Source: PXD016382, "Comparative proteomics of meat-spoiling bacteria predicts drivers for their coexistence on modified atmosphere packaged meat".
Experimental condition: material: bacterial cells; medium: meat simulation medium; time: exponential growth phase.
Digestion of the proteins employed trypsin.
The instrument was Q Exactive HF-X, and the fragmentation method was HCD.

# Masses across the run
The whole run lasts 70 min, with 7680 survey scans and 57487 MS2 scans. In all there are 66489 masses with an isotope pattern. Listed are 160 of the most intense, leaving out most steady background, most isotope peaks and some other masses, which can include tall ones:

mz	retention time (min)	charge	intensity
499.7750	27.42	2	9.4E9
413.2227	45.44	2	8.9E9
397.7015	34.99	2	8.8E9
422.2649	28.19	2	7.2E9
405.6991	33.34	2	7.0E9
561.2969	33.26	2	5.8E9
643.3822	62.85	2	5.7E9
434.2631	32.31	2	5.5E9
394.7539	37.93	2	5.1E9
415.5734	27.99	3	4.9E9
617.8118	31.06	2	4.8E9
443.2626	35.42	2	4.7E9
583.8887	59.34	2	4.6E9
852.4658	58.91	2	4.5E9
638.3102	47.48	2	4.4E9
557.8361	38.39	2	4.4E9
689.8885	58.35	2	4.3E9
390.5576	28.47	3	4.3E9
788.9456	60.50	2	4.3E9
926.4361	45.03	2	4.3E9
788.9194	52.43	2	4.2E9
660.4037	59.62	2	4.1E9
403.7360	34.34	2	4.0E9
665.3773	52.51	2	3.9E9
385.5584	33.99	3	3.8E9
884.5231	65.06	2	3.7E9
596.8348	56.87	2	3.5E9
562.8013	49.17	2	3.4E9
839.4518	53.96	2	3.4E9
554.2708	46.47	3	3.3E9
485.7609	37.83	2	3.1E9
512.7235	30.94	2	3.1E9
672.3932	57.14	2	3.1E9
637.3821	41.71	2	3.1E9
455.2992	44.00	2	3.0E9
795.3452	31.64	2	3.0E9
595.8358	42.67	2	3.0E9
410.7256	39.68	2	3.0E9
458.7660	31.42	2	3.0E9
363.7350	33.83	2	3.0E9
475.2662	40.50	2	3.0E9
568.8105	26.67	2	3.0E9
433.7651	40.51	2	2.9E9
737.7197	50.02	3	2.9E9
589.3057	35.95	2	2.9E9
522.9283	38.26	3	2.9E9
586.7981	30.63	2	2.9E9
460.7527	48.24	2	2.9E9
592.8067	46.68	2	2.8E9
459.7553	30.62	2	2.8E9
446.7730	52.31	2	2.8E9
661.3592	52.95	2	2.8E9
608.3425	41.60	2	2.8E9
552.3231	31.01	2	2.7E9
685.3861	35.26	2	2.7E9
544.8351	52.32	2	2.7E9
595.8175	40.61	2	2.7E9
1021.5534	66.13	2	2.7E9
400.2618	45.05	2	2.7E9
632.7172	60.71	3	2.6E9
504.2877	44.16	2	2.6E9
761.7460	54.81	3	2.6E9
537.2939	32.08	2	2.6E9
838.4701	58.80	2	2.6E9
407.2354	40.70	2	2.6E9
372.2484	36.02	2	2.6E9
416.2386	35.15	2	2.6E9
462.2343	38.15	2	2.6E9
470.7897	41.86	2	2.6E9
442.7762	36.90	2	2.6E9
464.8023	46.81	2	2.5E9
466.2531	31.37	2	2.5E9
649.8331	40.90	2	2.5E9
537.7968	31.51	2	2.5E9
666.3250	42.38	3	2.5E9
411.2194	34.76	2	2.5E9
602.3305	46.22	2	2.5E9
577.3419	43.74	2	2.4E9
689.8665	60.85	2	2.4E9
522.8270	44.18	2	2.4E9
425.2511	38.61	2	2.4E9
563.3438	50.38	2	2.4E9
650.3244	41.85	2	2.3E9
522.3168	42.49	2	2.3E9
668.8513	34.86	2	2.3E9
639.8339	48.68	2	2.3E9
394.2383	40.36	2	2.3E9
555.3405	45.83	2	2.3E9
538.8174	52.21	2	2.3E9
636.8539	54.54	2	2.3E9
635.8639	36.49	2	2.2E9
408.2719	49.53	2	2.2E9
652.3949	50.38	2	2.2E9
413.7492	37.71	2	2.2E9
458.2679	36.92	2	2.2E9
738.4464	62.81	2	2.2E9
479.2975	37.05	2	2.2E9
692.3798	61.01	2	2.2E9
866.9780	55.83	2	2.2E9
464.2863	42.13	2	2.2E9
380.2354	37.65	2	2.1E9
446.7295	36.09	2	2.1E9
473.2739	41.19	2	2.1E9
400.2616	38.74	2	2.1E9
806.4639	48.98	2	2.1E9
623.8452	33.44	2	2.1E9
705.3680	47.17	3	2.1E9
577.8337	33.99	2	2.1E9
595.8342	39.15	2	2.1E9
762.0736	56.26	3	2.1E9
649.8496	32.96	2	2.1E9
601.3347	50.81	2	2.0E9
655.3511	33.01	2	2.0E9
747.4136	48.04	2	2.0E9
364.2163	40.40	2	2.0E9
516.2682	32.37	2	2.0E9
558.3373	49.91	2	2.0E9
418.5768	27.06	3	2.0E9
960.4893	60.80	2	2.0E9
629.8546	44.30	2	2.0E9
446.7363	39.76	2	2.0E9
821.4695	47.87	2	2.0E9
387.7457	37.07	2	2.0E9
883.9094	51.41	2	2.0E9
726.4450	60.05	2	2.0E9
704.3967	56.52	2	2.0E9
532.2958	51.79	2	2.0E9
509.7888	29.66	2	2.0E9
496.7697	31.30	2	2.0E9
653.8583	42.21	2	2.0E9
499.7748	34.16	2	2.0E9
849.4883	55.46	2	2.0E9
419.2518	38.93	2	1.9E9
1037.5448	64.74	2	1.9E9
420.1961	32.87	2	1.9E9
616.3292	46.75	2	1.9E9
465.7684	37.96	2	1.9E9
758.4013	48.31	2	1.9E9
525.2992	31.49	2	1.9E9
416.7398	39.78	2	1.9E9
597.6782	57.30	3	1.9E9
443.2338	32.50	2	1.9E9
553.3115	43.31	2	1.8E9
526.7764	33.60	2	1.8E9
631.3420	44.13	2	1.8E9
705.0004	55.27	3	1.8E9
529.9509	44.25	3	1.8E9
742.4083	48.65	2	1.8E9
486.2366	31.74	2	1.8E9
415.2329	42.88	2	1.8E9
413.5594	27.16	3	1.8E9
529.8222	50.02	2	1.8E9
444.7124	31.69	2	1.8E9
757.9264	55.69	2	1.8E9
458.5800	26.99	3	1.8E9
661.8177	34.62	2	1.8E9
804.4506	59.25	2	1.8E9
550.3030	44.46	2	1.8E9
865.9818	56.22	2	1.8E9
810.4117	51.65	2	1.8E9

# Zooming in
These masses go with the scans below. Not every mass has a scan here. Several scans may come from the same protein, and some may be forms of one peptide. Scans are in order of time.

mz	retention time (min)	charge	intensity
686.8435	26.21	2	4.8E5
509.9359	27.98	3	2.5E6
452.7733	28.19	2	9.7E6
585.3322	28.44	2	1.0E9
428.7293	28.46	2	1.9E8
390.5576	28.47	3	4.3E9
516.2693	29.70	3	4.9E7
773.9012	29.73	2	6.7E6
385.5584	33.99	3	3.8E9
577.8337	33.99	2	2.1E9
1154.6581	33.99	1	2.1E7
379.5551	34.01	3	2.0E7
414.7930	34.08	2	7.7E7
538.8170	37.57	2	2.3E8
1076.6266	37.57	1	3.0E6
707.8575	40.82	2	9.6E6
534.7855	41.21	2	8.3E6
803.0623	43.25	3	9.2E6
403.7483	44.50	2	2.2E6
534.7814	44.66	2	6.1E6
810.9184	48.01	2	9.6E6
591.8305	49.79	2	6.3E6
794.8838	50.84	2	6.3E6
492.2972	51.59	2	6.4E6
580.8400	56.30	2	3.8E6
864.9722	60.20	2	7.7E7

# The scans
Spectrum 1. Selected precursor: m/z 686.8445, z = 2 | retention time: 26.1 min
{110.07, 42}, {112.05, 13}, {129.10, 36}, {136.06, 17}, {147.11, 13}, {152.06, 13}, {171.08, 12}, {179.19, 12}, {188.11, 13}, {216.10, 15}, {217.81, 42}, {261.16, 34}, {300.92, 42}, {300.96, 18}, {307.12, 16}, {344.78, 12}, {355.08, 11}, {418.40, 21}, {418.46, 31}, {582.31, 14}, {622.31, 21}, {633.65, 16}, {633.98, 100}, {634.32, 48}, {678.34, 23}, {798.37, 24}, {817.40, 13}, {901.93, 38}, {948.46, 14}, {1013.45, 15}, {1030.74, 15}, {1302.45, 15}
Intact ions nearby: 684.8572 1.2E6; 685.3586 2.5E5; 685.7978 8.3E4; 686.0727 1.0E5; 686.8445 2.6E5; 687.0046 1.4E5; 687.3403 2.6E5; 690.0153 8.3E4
Putative peptide: not identified

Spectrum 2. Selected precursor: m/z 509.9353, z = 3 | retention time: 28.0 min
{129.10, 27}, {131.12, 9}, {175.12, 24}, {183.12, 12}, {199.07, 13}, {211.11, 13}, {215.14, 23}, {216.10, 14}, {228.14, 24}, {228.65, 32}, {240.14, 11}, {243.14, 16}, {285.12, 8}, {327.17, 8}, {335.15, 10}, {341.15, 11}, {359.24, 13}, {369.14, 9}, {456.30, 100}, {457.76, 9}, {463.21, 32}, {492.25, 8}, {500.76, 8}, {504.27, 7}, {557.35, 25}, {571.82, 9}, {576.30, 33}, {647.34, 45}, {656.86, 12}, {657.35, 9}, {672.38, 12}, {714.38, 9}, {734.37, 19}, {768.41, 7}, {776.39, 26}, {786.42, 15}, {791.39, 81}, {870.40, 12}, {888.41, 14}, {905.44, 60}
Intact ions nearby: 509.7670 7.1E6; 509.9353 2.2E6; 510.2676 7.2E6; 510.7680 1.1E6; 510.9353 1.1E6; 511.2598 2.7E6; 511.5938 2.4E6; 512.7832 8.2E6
Putative peptide: TNS[-18.0106]TVEKNDTPAIR
Posterior probability: 0.45
Competing matches: TNST[-18.0106]VEKNDTPAIR (prob. 0.45)
The site of the modification is ambiguous.
Source protein: Large ribosomal subunit protein uL30 (rpmD, A0A1D2L5G8)
Ion assignments (top candidate):
* 175.12 = y1
* 359.24 = y3
* 456.30 = y4
* 228.65 = y4++
* 557.35 = y5
* 672.38 = y6
* 786.42 = y7
* 457.76 = y8++
* 571.82 = y10++
* 656.86 = y12++
* 216.10 = b2
* 285.12 = b3
* 768.41 = y7-H2O
* 199.07 = b2-NH3
* 369.14 = b4-NH3
* 504.27 = p-NH3+++

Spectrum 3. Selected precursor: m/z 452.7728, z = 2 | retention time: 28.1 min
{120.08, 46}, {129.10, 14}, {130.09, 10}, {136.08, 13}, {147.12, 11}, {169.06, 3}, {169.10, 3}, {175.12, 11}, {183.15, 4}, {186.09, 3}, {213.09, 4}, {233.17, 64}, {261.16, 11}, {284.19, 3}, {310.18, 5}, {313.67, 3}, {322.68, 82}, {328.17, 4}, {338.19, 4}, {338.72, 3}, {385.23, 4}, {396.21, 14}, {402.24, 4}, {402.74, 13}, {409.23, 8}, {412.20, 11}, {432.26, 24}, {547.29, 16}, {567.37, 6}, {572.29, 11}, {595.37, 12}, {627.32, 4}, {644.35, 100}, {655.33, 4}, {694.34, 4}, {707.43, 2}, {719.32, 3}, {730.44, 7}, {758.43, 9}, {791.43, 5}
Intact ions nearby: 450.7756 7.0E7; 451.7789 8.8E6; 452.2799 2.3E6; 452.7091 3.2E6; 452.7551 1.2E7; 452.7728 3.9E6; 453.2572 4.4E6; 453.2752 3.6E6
Putative peptide: LDRPIYK
Posterior probability: 0.90
Competing matches: -
Source protein: GW domain-containing protein (BTBSAS_20132, A0A2X0S6A5)
Ion assignments:
* 147.12 = y1
* 310.18 = y2
* 338.72 = y5++
* 385.23 = b3
* 595.37 = b5
* 758.43 = b6
* 129.10 = y1-H2O
* 130.09 = y1-NH3
* 567.37 = a5
* 730.44 = a6
* 136.08 = Y immonium

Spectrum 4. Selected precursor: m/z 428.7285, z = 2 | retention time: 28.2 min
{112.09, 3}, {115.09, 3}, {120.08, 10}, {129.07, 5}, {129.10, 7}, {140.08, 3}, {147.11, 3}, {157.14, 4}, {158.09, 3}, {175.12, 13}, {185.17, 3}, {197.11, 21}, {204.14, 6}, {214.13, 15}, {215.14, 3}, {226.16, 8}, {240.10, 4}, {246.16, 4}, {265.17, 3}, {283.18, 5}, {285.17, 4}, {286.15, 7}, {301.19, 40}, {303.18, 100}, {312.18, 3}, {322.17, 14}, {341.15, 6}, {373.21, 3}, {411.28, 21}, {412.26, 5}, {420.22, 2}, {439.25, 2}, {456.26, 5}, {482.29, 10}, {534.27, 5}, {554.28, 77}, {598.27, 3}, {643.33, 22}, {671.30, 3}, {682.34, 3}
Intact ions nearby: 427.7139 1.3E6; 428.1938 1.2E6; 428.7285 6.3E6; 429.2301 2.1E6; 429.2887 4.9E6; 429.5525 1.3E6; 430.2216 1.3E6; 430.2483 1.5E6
Putative peptide: GRPQDQR
Posterior probability: 0.90
Competing matches: -
Source protein: Large ribosomal subunit protein uL30 (rpmD, A0A1D2L5G8)
Ion assignments:
* 175.12 = y1
* 303.18 = y2
* 643.33 = y5
* 322.17 = y5++
* 214.13 = b2
* 439.25 = b4
* 554.28 = b5
* 682.34 = b6
* 158.09 = y1-NH3
* 285.17 = y2-H2O
* 286.15 = y2-NH3
* 197.11 = b2-NH3
* 420.22 = p-NH3++
* 341.15 = int PQD
* 112.09 = R-NH3 immonium

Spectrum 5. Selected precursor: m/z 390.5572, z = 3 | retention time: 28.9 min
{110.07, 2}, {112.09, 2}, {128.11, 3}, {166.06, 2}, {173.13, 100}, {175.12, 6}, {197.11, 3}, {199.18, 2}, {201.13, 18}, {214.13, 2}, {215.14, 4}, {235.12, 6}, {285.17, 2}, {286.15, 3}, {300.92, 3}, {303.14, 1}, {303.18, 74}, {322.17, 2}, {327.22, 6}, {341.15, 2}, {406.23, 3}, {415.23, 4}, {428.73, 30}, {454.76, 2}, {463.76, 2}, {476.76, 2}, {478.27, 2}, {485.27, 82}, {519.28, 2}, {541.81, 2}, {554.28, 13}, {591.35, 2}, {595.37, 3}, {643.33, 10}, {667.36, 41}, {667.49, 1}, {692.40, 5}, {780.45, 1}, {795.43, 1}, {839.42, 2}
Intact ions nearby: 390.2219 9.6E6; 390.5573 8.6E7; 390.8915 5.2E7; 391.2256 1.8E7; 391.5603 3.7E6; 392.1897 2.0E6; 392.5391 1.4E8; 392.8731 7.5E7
Compared with scan 4, the neutral mass is about 313.21 Da heavier. The two peak together, so the shorter may have broken off the longer in the ion source. The peaks in common include scan 4's y1, y2, y5 and y5++.
Putative peptide: SLIGRPQDQR
Posterior probability: 0.99
Competing matches: -
Source protein: Large ribosomal subunit protein uL30 (rpmD, A0A1D2L5G8)
Ion assignments:
* 175.12 = y1
* 303.18 = y2
* 643.33 = y5
* 322.17 = y5++
* 428.73 = y7++
* 485.27 = y8++
* 541.81 = y9++
* 201.13 = b2
* 285.17 = y2-H2O
* 286.15 = y2-NH3
* 839.42 = y7-NH3
* 476.76 = y8-NH3++
* 173.13 = a2
* 214.13 = int GR
* 327.22 = int IGR
* 341.15 = int PQD
* 112.09 = R-NH3 immonium

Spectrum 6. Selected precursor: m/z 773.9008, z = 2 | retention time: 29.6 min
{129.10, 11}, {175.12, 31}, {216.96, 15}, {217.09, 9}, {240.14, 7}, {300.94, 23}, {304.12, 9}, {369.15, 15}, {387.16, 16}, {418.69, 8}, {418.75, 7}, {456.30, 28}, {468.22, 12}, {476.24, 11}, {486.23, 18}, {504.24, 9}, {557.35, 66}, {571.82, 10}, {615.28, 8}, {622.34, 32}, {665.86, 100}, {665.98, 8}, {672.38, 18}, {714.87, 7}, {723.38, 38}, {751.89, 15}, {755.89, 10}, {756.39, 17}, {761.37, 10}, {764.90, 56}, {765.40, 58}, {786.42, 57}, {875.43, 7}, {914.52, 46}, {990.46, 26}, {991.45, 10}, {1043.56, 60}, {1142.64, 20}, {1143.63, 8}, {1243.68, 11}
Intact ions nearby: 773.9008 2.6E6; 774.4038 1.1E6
Putative peptide: TN[+0.9840]STVEKNDTPAIR
Posterior probability: 0.99
Competing matches: -
Source protein: Large ribosomal subunit protein uL30 (rpmD, A0A1D2L5G8)
Ion assignments:
* 175.12 = y1
* 456.30 = y4
* 557.35 = y5
* 672.38 = y6
* 786.42 = y7
* 914.52 = y8
* 1043.56 = y9
* 1142.64 = y10
* 571.82 = y10++
* 1243.68 = y11
* 622.34 = y11++
* 665.86 = y12++
* 723.38 = y13++
* 217.09 = b2
* 304.12 = b3
* 504.24 = b5
* 761.37 = b7
* 875.43 = b8
* 990.46 = b9
* 714.87 = y13-NH3++
* 387.16 = b4-H2O
* 486.23 = b5-H2O
* 615.28 = b6-H2O
* 764.90 = p-H2O++
* 765.40 = p-NH3++

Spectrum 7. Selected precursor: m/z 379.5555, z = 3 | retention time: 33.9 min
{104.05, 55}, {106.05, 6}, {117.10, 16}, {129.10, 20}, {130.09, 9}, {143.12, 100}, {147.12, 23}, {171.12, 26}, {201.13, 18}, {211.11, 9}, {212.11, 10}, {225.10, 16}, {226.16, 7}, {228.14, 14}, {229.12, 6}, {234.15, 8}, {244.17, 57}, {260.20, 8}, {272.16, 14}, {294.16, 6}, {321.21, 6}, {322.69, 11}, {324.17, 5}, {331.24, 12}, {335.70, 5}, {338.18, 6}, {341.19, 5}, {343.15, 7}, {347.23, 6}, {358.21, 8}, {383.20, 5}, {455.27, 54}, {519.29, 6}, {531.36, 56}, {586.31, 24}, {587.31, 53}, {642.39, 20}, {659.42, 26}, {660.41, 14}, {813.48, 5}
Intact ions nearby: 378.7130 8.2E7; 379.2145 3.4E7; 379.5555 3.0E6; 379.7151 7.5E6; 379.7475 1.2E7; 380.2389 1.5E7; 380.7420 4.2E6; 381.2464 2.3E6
Putative peptide: VSHLIEVT[-18.0106]EK
Posterior probability: 0.20
Competing matches: VSHLIEVTE[-18.0106]K (prob. 0.15)
The site of the modification is ambiguous.
Source protein: Large ribosomal subunit protein uL30 (rpmD, A0A1D2L5G8), if the peptide is right
Ion assignments (top candidate):
* 147.12 = y1
* 587.31 = y5
* 294.16 = y5++
* 813.48 = y7
* 519.29 = y9++
* 324.17 = b3
* 129.10 = y1-H2O
* 130.09 = y1-NH3
* 341.19 = y3-H2O

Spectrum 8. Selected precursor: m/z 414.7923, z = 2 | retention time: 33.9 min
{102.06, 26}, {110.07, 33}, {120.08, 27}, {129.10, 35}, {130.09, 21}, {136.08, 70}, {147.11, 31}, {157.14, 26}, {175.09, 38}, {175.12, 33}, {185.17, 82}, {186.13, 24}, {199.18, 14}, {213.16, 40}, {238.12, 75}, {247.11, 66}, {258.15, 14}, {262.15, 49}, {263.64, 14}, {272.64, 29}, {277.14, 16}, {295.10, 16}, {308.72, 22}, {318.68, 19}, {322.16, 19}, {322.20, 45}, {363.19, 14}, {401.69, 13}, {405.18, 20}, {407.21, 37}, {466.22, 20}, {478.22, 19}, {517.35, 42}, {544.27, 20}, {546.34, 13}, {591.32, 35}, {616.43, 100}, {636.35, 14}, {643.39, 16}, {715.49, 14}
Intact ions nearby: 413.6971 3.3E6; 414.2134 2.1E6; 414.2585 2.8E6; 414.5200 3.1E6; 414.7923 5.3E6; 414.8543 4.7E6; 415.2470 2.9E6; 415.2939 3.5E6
Putative peptide: LVVTLKR
Posterior probability: 0.70
Competing matches: -
Source protein: Large ribosomal subunit protein uL30 (rpmD, A0A1D2L5G8), if the peptide is right
Ion assignments:
* 175.12 = y1
* 517.35 = y4
* 616.43 = y5
* 308.72 = y5++
* 715.49 = y6
* 213.16 = b2
* 185.17 = a2

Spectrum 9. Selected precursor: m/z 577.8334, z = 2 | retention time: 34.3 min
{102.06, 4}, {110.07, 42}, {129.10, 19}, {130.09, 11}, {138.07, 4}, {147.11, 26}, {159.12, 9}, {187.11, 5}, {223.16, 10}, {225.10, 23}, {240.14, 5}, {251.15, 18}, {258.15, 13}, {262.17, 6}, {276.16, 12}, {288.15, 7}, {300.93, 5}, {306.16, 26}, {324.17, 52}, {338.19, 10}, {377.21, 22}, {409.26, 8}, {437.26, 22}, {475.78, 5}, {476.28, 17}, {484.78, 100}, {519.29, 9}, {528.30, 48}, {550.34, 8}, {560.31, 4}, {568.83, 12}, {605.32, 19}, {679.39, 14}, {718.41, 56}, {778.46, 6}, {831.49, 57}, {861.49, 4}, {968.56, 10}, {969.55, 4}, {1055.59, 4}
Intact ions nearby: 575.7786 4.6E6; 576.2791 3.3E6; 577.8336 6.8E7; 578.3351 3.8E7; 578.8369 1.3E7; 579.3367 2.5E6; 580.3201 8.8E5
Putative peptide: VSHLIEVTEK
Posterior probability: 0.99
Competing matches: -
Source protein: Large ribosomal subunit protein uL30 (rpmD, A0A1D2L5G8)
Ion assignments:
* 147.11 = y1
* 276.16 = y2
* 377.21 = y3
* 476.28 = y4
* 605.32 = y5
* 718.41 = y6
* 831.49 = y7
* 968.56 = y8
* 484.78 = y8++
* 1055.59 = y9
* 528.30 = y9++
* 187.11 = b2
* 324.17 = b3
* 437.26 = b4
* 550.34 = b5
* 679.39 = b6
* 778.46 = b7
* 129.10 = y1-H2O
* 130.09 = y1-NH3
* 258.15 = y2-H2O
* 475.78 = y8-H2O++
* 519.29 = y9-H2O++
* 306.16 = b3-H2O
* 861.49 = b8-H2O
* 159.12 = a2
* 409.26 = a4
* 568.83 = p-H2O++
* 223.16 = int HL-CO
* 225.10 = int SH
* 251.15 = int HL
* 338.19 = int SHL
* 102.06 = E immonium
* 110.07 = H immonium

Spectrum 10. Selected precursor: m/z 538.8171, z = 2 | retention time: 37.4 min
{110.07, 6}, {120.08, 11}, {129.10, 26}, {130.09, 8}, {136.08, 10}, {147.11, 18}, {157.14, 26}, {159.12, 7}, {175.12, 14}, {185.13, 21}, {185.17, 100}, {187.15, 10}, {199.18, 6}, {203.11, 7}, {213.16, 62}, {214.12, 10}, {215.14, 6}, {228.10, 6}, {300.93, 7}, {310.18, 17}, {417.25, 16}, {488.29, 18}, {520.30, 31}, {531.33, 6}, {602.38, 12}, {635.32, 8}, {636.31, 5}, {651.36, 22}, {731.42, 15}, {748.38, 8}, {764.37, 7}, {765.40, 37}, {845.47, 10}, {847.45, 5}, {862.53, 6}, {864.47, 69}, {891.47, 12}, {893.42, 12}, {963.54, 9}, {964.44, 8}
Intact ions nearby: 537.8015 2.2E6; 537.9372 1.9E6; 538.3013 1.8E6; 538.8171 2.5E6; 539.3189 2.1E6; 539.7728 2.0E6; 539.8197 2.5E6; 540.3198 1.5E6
Putative peptide: IVVNYAGNVK
Posterior probability: 0.99
Competing matches: -
Source protein: 3-oxoacyl-[acyl-carrier-protein] reductase (fabG, A0A1D2K7E9)
Ion assignments:
* 147.11 = y1
* 417.25 = y4
* 488.29 = y5
* 651.36 = y6
* 765.40 = y7
* 864.47 = y8
* 963.54 = y9
* 213.16 = b2
* 129.10 = y1-H2O
* 130.09 = y1-NH3
* 748.38 = y7-NH3
* 847.45 = y8-NH3
* 185.17 = a2
* 214.12 = int VN
* 136.08 = Y immonium
Probable second peptide in the scan: LAEEDPTFR, 2+, precursor 539.27. Ions: y1 175.12, b2 185.13, y4 520.30, y5 635.32, y6 764.37, y7 893.42

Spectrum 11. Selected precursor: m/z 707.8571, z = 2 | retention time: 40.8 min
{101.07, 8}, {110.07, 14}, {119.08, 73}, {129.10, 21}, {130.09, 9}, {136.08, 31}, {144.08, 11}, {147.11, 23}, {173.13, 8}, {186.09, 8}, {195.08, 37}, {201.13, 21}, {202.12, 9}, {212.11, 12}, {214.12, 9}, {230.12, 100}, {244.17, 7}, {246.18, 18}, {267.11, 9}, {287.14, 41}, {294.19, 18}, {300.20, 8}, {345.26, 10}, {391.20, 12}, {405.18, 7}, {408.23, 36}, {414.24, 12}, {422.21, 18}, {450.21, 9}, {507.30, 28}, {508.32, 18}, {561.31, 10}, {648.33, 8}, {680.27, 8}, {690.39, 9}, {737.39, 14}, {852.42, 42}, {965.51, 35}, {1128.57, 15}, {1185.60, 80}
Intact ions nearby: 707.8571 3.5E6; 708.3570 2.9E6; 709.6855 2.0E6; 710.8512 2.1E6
Putative peptide: TQGYIDNDYVVK
Posterior probability: 0.99
Competing matches: -
Source protein: GW domain-containing protein (BTBSAS_20132, A0A2X0S6A5)
Ion assignments:
* 147.11 = y1
* 246.18 = y2
* 345.26 = y3
* 508.32 = y4
* 737.39 = y6
* 852.42 = y7
* 965.51 = y8
* 1128.57 = y9
* 1185.60 = y10
* 230.12 = b2
* 287.14 = b3
* 450.21 = b4
* 129.10 = y1-H2O
* 130.09 = y1-NH3
* 648.33 = y11-H2O++
* 212.11 = b2-H2O
* 202.12 = a2
* 422.21 = a4
* 186.09 = int QG
* 101.07 = Q immonium
* 136.08 = Y immonium

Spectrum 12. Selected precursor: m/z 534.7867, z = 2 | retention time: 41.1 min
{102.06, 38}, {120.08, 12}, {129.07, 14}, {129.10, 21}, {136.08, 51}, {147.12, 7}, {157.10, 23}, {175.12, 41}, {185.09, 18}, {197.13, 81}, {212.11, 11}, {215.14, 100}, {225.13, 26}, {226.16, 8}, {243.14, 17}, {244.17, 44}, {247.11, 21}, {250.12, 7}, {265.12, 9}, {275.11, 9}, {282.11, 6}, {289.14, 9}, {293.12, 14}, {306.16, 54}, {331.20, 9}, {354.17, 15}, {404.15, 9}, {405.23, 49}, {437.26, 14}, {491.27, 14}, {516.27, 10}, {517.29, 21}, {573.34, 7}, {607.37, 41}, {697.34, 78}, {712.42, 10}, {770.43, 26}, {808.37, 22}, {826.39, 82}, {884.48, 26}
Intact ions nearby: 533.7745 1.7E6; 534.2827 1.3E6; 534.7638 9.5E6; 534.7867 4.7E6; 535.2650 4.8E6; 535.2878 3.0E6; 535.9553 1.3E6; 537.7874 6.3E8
Putative peptide: SPNYGIYVR
Posterior probability: 0.99
Competing matches: -
Source protein: GW domain-containing protein (BTBSAS_20132, A0A2X0S6A5)
Ion assignments:
* 175.12 = y1
* 437.26 = y3
* 607.37 = y5
* 770.43 = y6
* 884.48 = y7
* 491.27 = y8++
* 185.09 = b2
* 282.11 = b3-NH3
* 157.10 = a2
* 136.08 = Y immonium

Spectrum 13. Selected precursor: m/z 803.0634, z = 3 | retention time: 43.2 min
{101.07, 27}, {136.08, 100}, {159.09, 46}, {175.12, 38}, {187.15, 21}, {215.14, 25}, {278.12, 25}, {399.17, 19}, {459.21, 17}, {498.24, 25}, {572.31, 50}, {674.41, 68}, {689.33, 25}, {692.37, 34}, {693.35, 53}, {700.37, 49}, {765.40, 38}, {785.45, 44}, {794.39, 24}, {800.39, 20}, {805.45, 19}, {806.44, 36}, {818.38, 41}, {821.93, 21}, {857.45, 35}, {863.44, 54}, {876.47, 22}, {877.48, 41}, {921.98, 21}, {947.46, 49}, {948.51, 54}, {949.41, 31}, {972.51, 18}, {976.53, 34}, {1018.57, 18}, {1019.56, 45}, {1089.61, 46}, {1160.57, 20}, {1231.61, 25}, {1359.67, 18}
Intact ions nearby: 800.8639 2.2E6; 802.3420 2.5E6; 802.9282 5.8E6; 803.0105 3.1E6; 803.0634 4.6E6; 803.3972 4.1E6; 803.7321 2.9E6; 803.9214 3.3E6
Putative peptide: ADYNTEAIAVQANVADEDDVKR
Posterior probability: 0.99
Competing matches: -
Source protein: 3-oxoacyl-[acyl-carrier-protein] reductase (fabG, A0A1D2K7E9)
Ion assignments:
* 175.12 = y1
* 947.46 = y8
* 1160.57 = y10
* 1231.61 = y11
* 1359.67 = y12
* 765.40 = y14++
* 821.93 = y15++
* 857.45 = y16++
* 921.98 = y17++
* 972.51 = y18++
* 101.07 = Q immonium
* 136.08 = Y immonium
Probable second peptide in the scan: ITDEQAAALGSSLNSK, 2+, precursor 802.92. Ions: b2 215.14, b4 459.21, y7 692.37, b8 800.39, y8 805.45, y11 1018.57

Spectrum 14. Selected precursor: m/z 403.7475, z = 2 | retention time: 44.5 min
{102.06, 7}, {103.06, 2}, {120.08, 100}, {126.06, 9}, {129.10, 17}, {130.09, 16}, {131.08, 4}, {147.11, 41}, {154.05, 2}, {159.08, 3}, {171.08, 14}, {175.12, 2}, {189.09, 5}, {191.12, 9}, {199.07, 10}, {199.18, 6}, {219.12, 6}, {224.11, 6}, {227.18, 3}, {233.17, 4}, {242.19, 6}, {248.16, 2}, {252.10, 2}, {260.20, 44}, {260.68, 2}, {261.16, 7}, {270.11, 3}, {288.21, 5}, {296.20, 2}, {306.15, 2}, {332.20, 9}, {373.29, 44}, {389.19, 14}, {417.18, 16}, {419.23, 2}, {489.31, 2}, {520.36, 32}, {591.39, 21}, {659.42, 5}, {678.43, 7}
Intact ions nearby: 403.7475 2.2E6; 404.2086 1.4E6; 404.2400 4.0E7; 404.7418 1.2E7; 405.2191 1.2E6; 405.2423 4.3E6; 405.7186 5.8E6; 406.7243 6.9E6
Putative peptide: FGLLQTK
Posterior probability: 0.95
Competing matches: -
Source protein: Sugar ABC transporter ATP-binding protein (CNY62_01870, A0A1D2LGT5)
Ion assignments:
* 147.11 = y1
* 248.16 = y2
* 489.31 = y4
* 659.42 = y6
* 130.09 = y1-NH3
* 120.08 = F immonium

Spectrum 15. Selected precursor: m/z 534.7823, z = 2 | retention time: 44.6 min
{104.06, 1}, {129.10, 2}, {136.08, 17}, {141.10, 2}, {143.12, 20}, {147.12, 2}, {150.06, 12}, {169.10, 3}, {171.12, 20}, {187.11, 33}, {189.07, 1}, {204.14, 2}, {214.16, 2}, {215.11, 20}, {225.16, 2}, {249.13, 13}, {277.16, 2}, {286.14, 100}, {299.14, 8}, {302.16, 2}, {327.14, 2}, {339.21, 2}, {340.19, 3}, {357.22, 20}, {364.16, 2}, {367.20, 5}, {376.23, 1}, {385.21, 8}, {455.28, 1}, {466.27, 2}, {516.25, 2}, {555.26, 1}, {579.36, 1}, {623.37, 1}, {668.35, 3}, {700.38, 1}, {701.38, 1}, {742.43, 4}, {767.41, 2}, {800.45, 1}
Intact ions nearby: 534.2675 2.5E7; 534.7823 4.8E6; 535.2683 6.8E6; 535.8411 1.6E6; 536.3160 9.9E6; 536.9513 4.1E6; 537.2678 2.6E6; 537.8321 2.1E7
Putative peptide: YYYIVYGK
Posterior probability: 0.99
Competing matches: -
Source protein: GW domain-containing protein (BTBSAS_20132, A0A2X0S6A5)
Ion assignments:
* 147.12 = y1
* 204.14 = y2
* 367.20 = y3
* 466.27 = y4
* 579.36 = y5
* 742.43 = y6
* 327.14 = b2
* 129.10 = y1-H2O
* 187.11 = y2-NH3
* 299.14 = a2
* 376.23 = int YIV
* 136.08 = Y immonium

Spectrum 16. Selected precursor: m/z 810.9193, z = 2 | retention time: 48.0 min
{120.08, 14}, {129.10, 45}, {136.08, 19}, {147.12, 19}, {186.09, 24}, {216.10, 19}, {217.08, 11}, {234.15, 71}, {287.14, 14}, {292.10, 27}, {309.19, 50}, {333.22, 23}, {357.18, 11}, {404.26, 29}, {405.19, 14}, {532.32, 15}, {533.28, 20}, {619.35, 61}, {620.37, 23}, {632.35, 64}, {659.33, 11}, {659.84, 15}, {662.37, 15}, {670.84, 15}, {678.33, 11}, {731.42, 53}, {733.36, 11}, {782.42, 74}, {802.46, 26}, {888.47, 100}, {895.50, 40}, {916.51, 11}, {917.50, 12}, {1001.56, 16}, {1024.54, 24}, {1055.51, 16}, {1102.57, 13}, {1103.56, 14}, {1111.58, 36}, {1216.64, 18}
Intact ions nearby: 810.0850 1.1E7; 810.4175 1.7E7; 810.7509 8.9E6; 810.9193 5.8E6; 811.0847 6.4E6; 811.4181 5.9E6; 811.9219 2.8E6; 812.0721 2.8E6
Putative peptide: SGM[+15.9949]LSQIPLGAMGNTK
Posterior probability: 0.90
Competing matches: -
Source protein: 3-oxoacyl-[acyl-carrier-protein] reductase (fabG, A0A1D2K7E9)
Ion assignments:
* 147.12 = y1
* 678.33 = y7
* 888.47 = y9
* 1001.56 = y10
* 292.10 = b3
* 405.19 = b4
* 733.36 = b7
* 129.10 = y1-H2O
Probable second peptide in the scan: KFDAAVVANADNTSELYSQAVSK, 3+, precursor 810.08. Ions: y2 234.15, y3 333.22, y4 404.26, y5 532.32, b5 533.28, y6 619.35, b6 632.35, b7 731.42, y7 782.42, b8 802.46, y8 895.50, b9 916.51, y9 1024.54, b11 1102.57, y10 1111.58

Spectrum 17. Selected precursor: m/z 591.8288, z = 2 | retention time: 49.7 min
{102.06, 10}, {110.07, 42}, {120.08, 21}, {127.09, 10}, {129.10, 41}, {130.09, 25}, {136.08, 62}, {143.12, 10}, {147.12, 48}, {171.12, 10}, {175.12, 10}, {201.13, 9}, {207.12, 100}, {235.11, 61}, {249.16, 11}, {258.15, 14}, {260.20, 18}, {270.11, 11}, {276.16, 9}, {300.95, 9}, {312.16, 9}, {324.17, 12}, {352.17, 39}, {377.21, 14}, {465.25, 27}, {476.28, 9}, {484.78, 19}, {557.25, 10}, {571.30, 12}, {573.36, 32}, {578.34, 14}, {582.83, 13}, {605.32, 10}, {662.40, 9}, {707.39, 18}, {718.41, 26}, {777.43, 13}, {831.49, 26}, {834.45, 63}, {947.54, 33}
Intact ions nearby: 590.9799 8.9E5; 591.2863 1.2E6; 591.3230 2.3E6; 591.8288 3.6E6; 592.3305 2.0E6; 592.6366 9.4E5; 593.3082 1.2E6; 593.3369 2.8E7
Relative to scan 9, the neutral mass is about 27.99 Da heavier. Shared peaks include scan 9's y1, y2, y3, y4, y5, y6, y7 and y8++. Shifted by that mass: scan 9's b3 to 352.17, b4 to 465.25, b5 to 578.34, b6 to 707.39.
Putative peptide: VS[+27.9949]HLIEVTEK
Posterior probability: 0.60
Competing matches: [+27.9949]-VSHLIEVTEK (prob. 0.25)
The site of the modification is ambiguous.
Source protein: Large ribosomal subunit protein uL30 (rpmD, A0A1D2L5G8)
Ion assignments (top candidate):
* 147.12 = y1
* 276.16 = y2
* 377.21 = y3
* 476.28 = y4
* 605.32 = y5
* 718.41 = y6
* 831.49 = y7
* 484.78 = y8++
* 352.17 = b3
* 465.25 = b4
* 578.34 = b5
* 707.39 = b6
* 129.10 = y1-H2O
* 130.09 = y1-NH3
* 258.15 = y2-H2O
* 324.17 = a3
* 582.83 = p-H2O++
* 102.06 = E immonium
* 110.07 = H immonium

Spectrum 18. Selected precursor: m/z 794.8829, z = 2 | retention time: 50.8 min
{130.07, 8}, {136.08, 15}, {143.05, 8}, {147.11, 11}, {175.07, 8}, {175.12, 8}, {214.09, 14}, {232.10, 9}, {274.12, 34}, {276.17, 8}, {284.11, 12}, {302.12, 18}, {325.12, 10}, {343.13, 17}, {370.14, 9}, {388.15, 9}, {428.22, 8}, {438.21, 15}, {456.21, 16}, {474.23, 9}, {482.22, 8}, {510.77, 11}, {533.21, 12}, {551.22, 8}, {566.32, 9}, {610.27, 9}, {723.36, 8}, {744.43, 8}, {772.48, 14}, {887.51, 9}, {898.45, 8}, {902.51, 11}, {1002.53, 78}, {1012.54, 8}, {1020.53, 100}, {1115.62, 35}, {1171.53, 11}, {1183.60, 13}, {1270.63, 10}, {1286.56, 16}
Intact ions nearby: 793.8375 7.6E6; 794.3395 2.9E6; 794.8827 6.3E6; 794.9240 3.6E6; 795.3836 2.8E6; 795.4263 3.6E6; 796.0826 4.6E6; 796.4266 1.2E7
Putative peptide: unknown

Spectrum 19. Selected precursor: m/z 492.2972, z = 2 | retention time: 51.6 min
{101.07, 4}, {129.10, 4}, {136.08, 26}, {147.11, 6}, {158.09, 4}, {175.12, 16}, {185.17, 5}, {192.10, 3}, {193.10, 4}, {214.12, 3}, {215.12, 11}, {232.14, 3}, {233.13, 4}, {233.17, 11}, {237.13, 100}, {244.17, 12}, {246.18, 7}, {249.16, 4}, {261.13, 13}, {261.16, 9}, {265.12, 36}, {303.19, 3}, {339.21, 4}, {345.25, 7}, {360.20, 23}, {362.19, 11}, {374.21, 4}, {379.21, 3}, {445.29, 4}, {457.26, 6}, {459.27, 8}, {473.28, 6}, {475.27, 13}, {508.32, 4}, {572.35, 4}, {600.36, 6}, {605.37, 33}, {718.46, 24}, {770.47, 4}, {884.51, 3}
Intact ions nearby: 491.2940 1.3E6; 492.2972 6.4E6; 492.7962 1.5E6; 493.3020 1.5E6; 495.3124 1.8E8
Putative peptide: VNGLGWLPK
Posterior probability: 0.90
Competing matches: -
Source protein: GW domain-containing protein (BTBSAS_20132, A0A2X0S6A5)
Ion assignments:
* 147.11 = y1
* 244.17 = y2
* 600.36 = y5
* 770.47 = y7
* 884.51 = y8
* 214.12 = b2
* 129.10 = y1-H2O

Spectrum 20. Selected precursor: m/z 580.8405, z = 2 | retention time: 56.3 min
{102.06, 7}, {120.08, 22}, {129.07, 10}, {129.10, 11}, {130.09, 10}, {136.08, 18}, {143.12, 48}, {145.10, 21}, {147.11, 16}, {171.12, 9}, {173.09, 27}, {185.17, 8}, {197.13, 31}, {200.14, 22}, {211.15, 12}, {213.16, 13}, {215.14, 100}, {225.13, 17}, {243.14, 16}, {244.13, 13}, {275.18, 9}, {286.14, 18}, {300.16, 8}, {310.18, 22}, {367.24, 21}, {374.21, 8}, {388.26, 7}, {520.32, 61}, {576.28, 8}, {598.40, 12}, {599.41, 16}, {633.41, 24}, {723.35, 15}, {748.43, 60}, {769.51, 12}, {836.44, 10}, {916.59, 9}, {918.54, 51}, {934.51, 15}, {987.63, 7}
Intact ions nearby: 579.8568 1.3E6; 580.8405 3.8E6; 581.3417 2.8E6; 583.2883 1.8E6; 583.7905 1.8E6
Putative peptide: EIGIDLPLYK
Posterior probability: 0.99
Competing matches: -
Source protein: Sugar ABC transporter ATP-binding protein (CNY62_01870, A0A1D2LGT5)
Ion assignments:
* 147.11 = y1
* 310.18 = y2
* 520.32 = y4
* 633.41 = y5
* 748.43 = y6
* 918.54 = y8
* 243.14 = b2
* 300.16 = b3
* 129.10 = y1-H2O
* 130.09 = y1-NH3
* 225.13 = b2-H2O
* 102.06 = a1
* 215.14 = a2
* 143.12 = int IG-CO
* 171.12 = int IG
* 211.15 = int LP
* 286.14 = int GID
* 374.21 = int PLY
* 136.08 = Y immonium

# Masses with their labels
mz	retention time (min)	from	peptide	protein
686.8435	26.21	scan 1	no label	-
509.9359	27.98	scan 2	TNS[-18.0106]TVEKNDTPAIR (site uncertain)	rpmD
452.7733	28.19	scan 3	LDRPIYK	GW domain-containing protein (A0A2X0S6A5)
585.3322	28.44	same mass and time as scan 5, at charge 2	SLIGRPQDQR	rpmD
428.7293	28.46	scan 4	GRPQDQR	rpmD
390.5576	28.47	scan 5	SLIGRPQDQR	rpmD
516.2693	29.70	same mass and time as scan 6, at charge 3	TN[+0.9840]STVEKNDTPAIR	rpmD
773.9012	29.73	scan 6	TN[+0.9840]STVEKNDTPAIR	rpmD
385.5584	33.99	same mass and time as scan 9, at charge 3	VSHLIEVTEK	rpmD
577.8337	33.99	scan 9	VSHLIEVTEK	rpmD
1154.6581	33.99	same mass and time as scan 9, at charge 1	VSHLIEVTEK	rpmD
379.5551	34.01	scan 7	VSHLIEVT[-18.0106]EK (only a guess)	rpmD, if the peptide is right
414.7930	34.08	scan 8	LVVTLKR (uncertain)	rpmD, if the peptide is right
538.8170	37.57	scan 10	IVVNYAGNVK	fabG
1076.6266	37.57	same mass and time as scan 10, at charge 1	IVVNYAGNVK	fabG
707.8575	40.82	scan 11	TQGYIDNDYVVK	GW domain-containing protein (A0A2X0S6A5)
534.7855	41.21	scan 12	SPNYGIYVR	GW domain-containing protein (A0A2X0S6A5)
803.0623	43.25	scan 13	ADYNTEAIAVQANVADEDDVKR	fabG
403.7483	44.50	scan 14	FGLLQTK	Sugar ABC transporter ATP-binding protein (A0A1D2LGT5)
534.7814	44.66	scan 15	YYYIVYGK	GW domain-containing protein (A0A2X0S6A5)
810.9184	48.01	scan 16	SGM[+15.9949]LSQIPLGAMGNTK	fabG
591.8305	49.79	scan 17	VS[+27.9949]HLIEVTEK (site uncertain)	rpmD
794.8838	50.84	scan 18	no label	-
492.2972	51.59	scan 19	VNGLGWLPK	GW domain-containing protein (A0A2X0S6A5)
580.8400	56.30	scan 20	EIGIDLPLYK	Sugar ABC transporter ATP-binding protein (A0A1D2LGT5)
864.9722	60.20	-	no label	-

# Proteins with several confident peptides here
- Scans 2, 4, 5, 6, 9 and 17: 4 peptides of Large ribosomal subunit protein uL30 (rpmD, A0A1D2L5G8). These scans cover residues 12-21, 32-45 and 51-60 of its 60 residues. Scans 7 and 8 may belong here too.
- Scans 3, 11, 12, 15 and 19: 5 peptides of GW domain-containing protein (BTBSAS_20132, A0A2X0S6A5). These scans cover residues 92-99, 113-119, 150-161, 253-261 and 284-292 of its 509 residues.
- Scans 10, 13 and 16: 3 peptides of 3-oxoacyl-[acyl-carrier-protein] reductase (fabG, A0A1D2K7E9). These scans cover residues 32-41, 52-73 and 203-218 of its 248 residues.
- Scans 14 and 20: 2 peptides of Sugar ABC transporter ATP-binding protein (CNY62_01870, A0A1D2LGT5). These scans cover residues 107-113 and 125-134 of its 492 residues.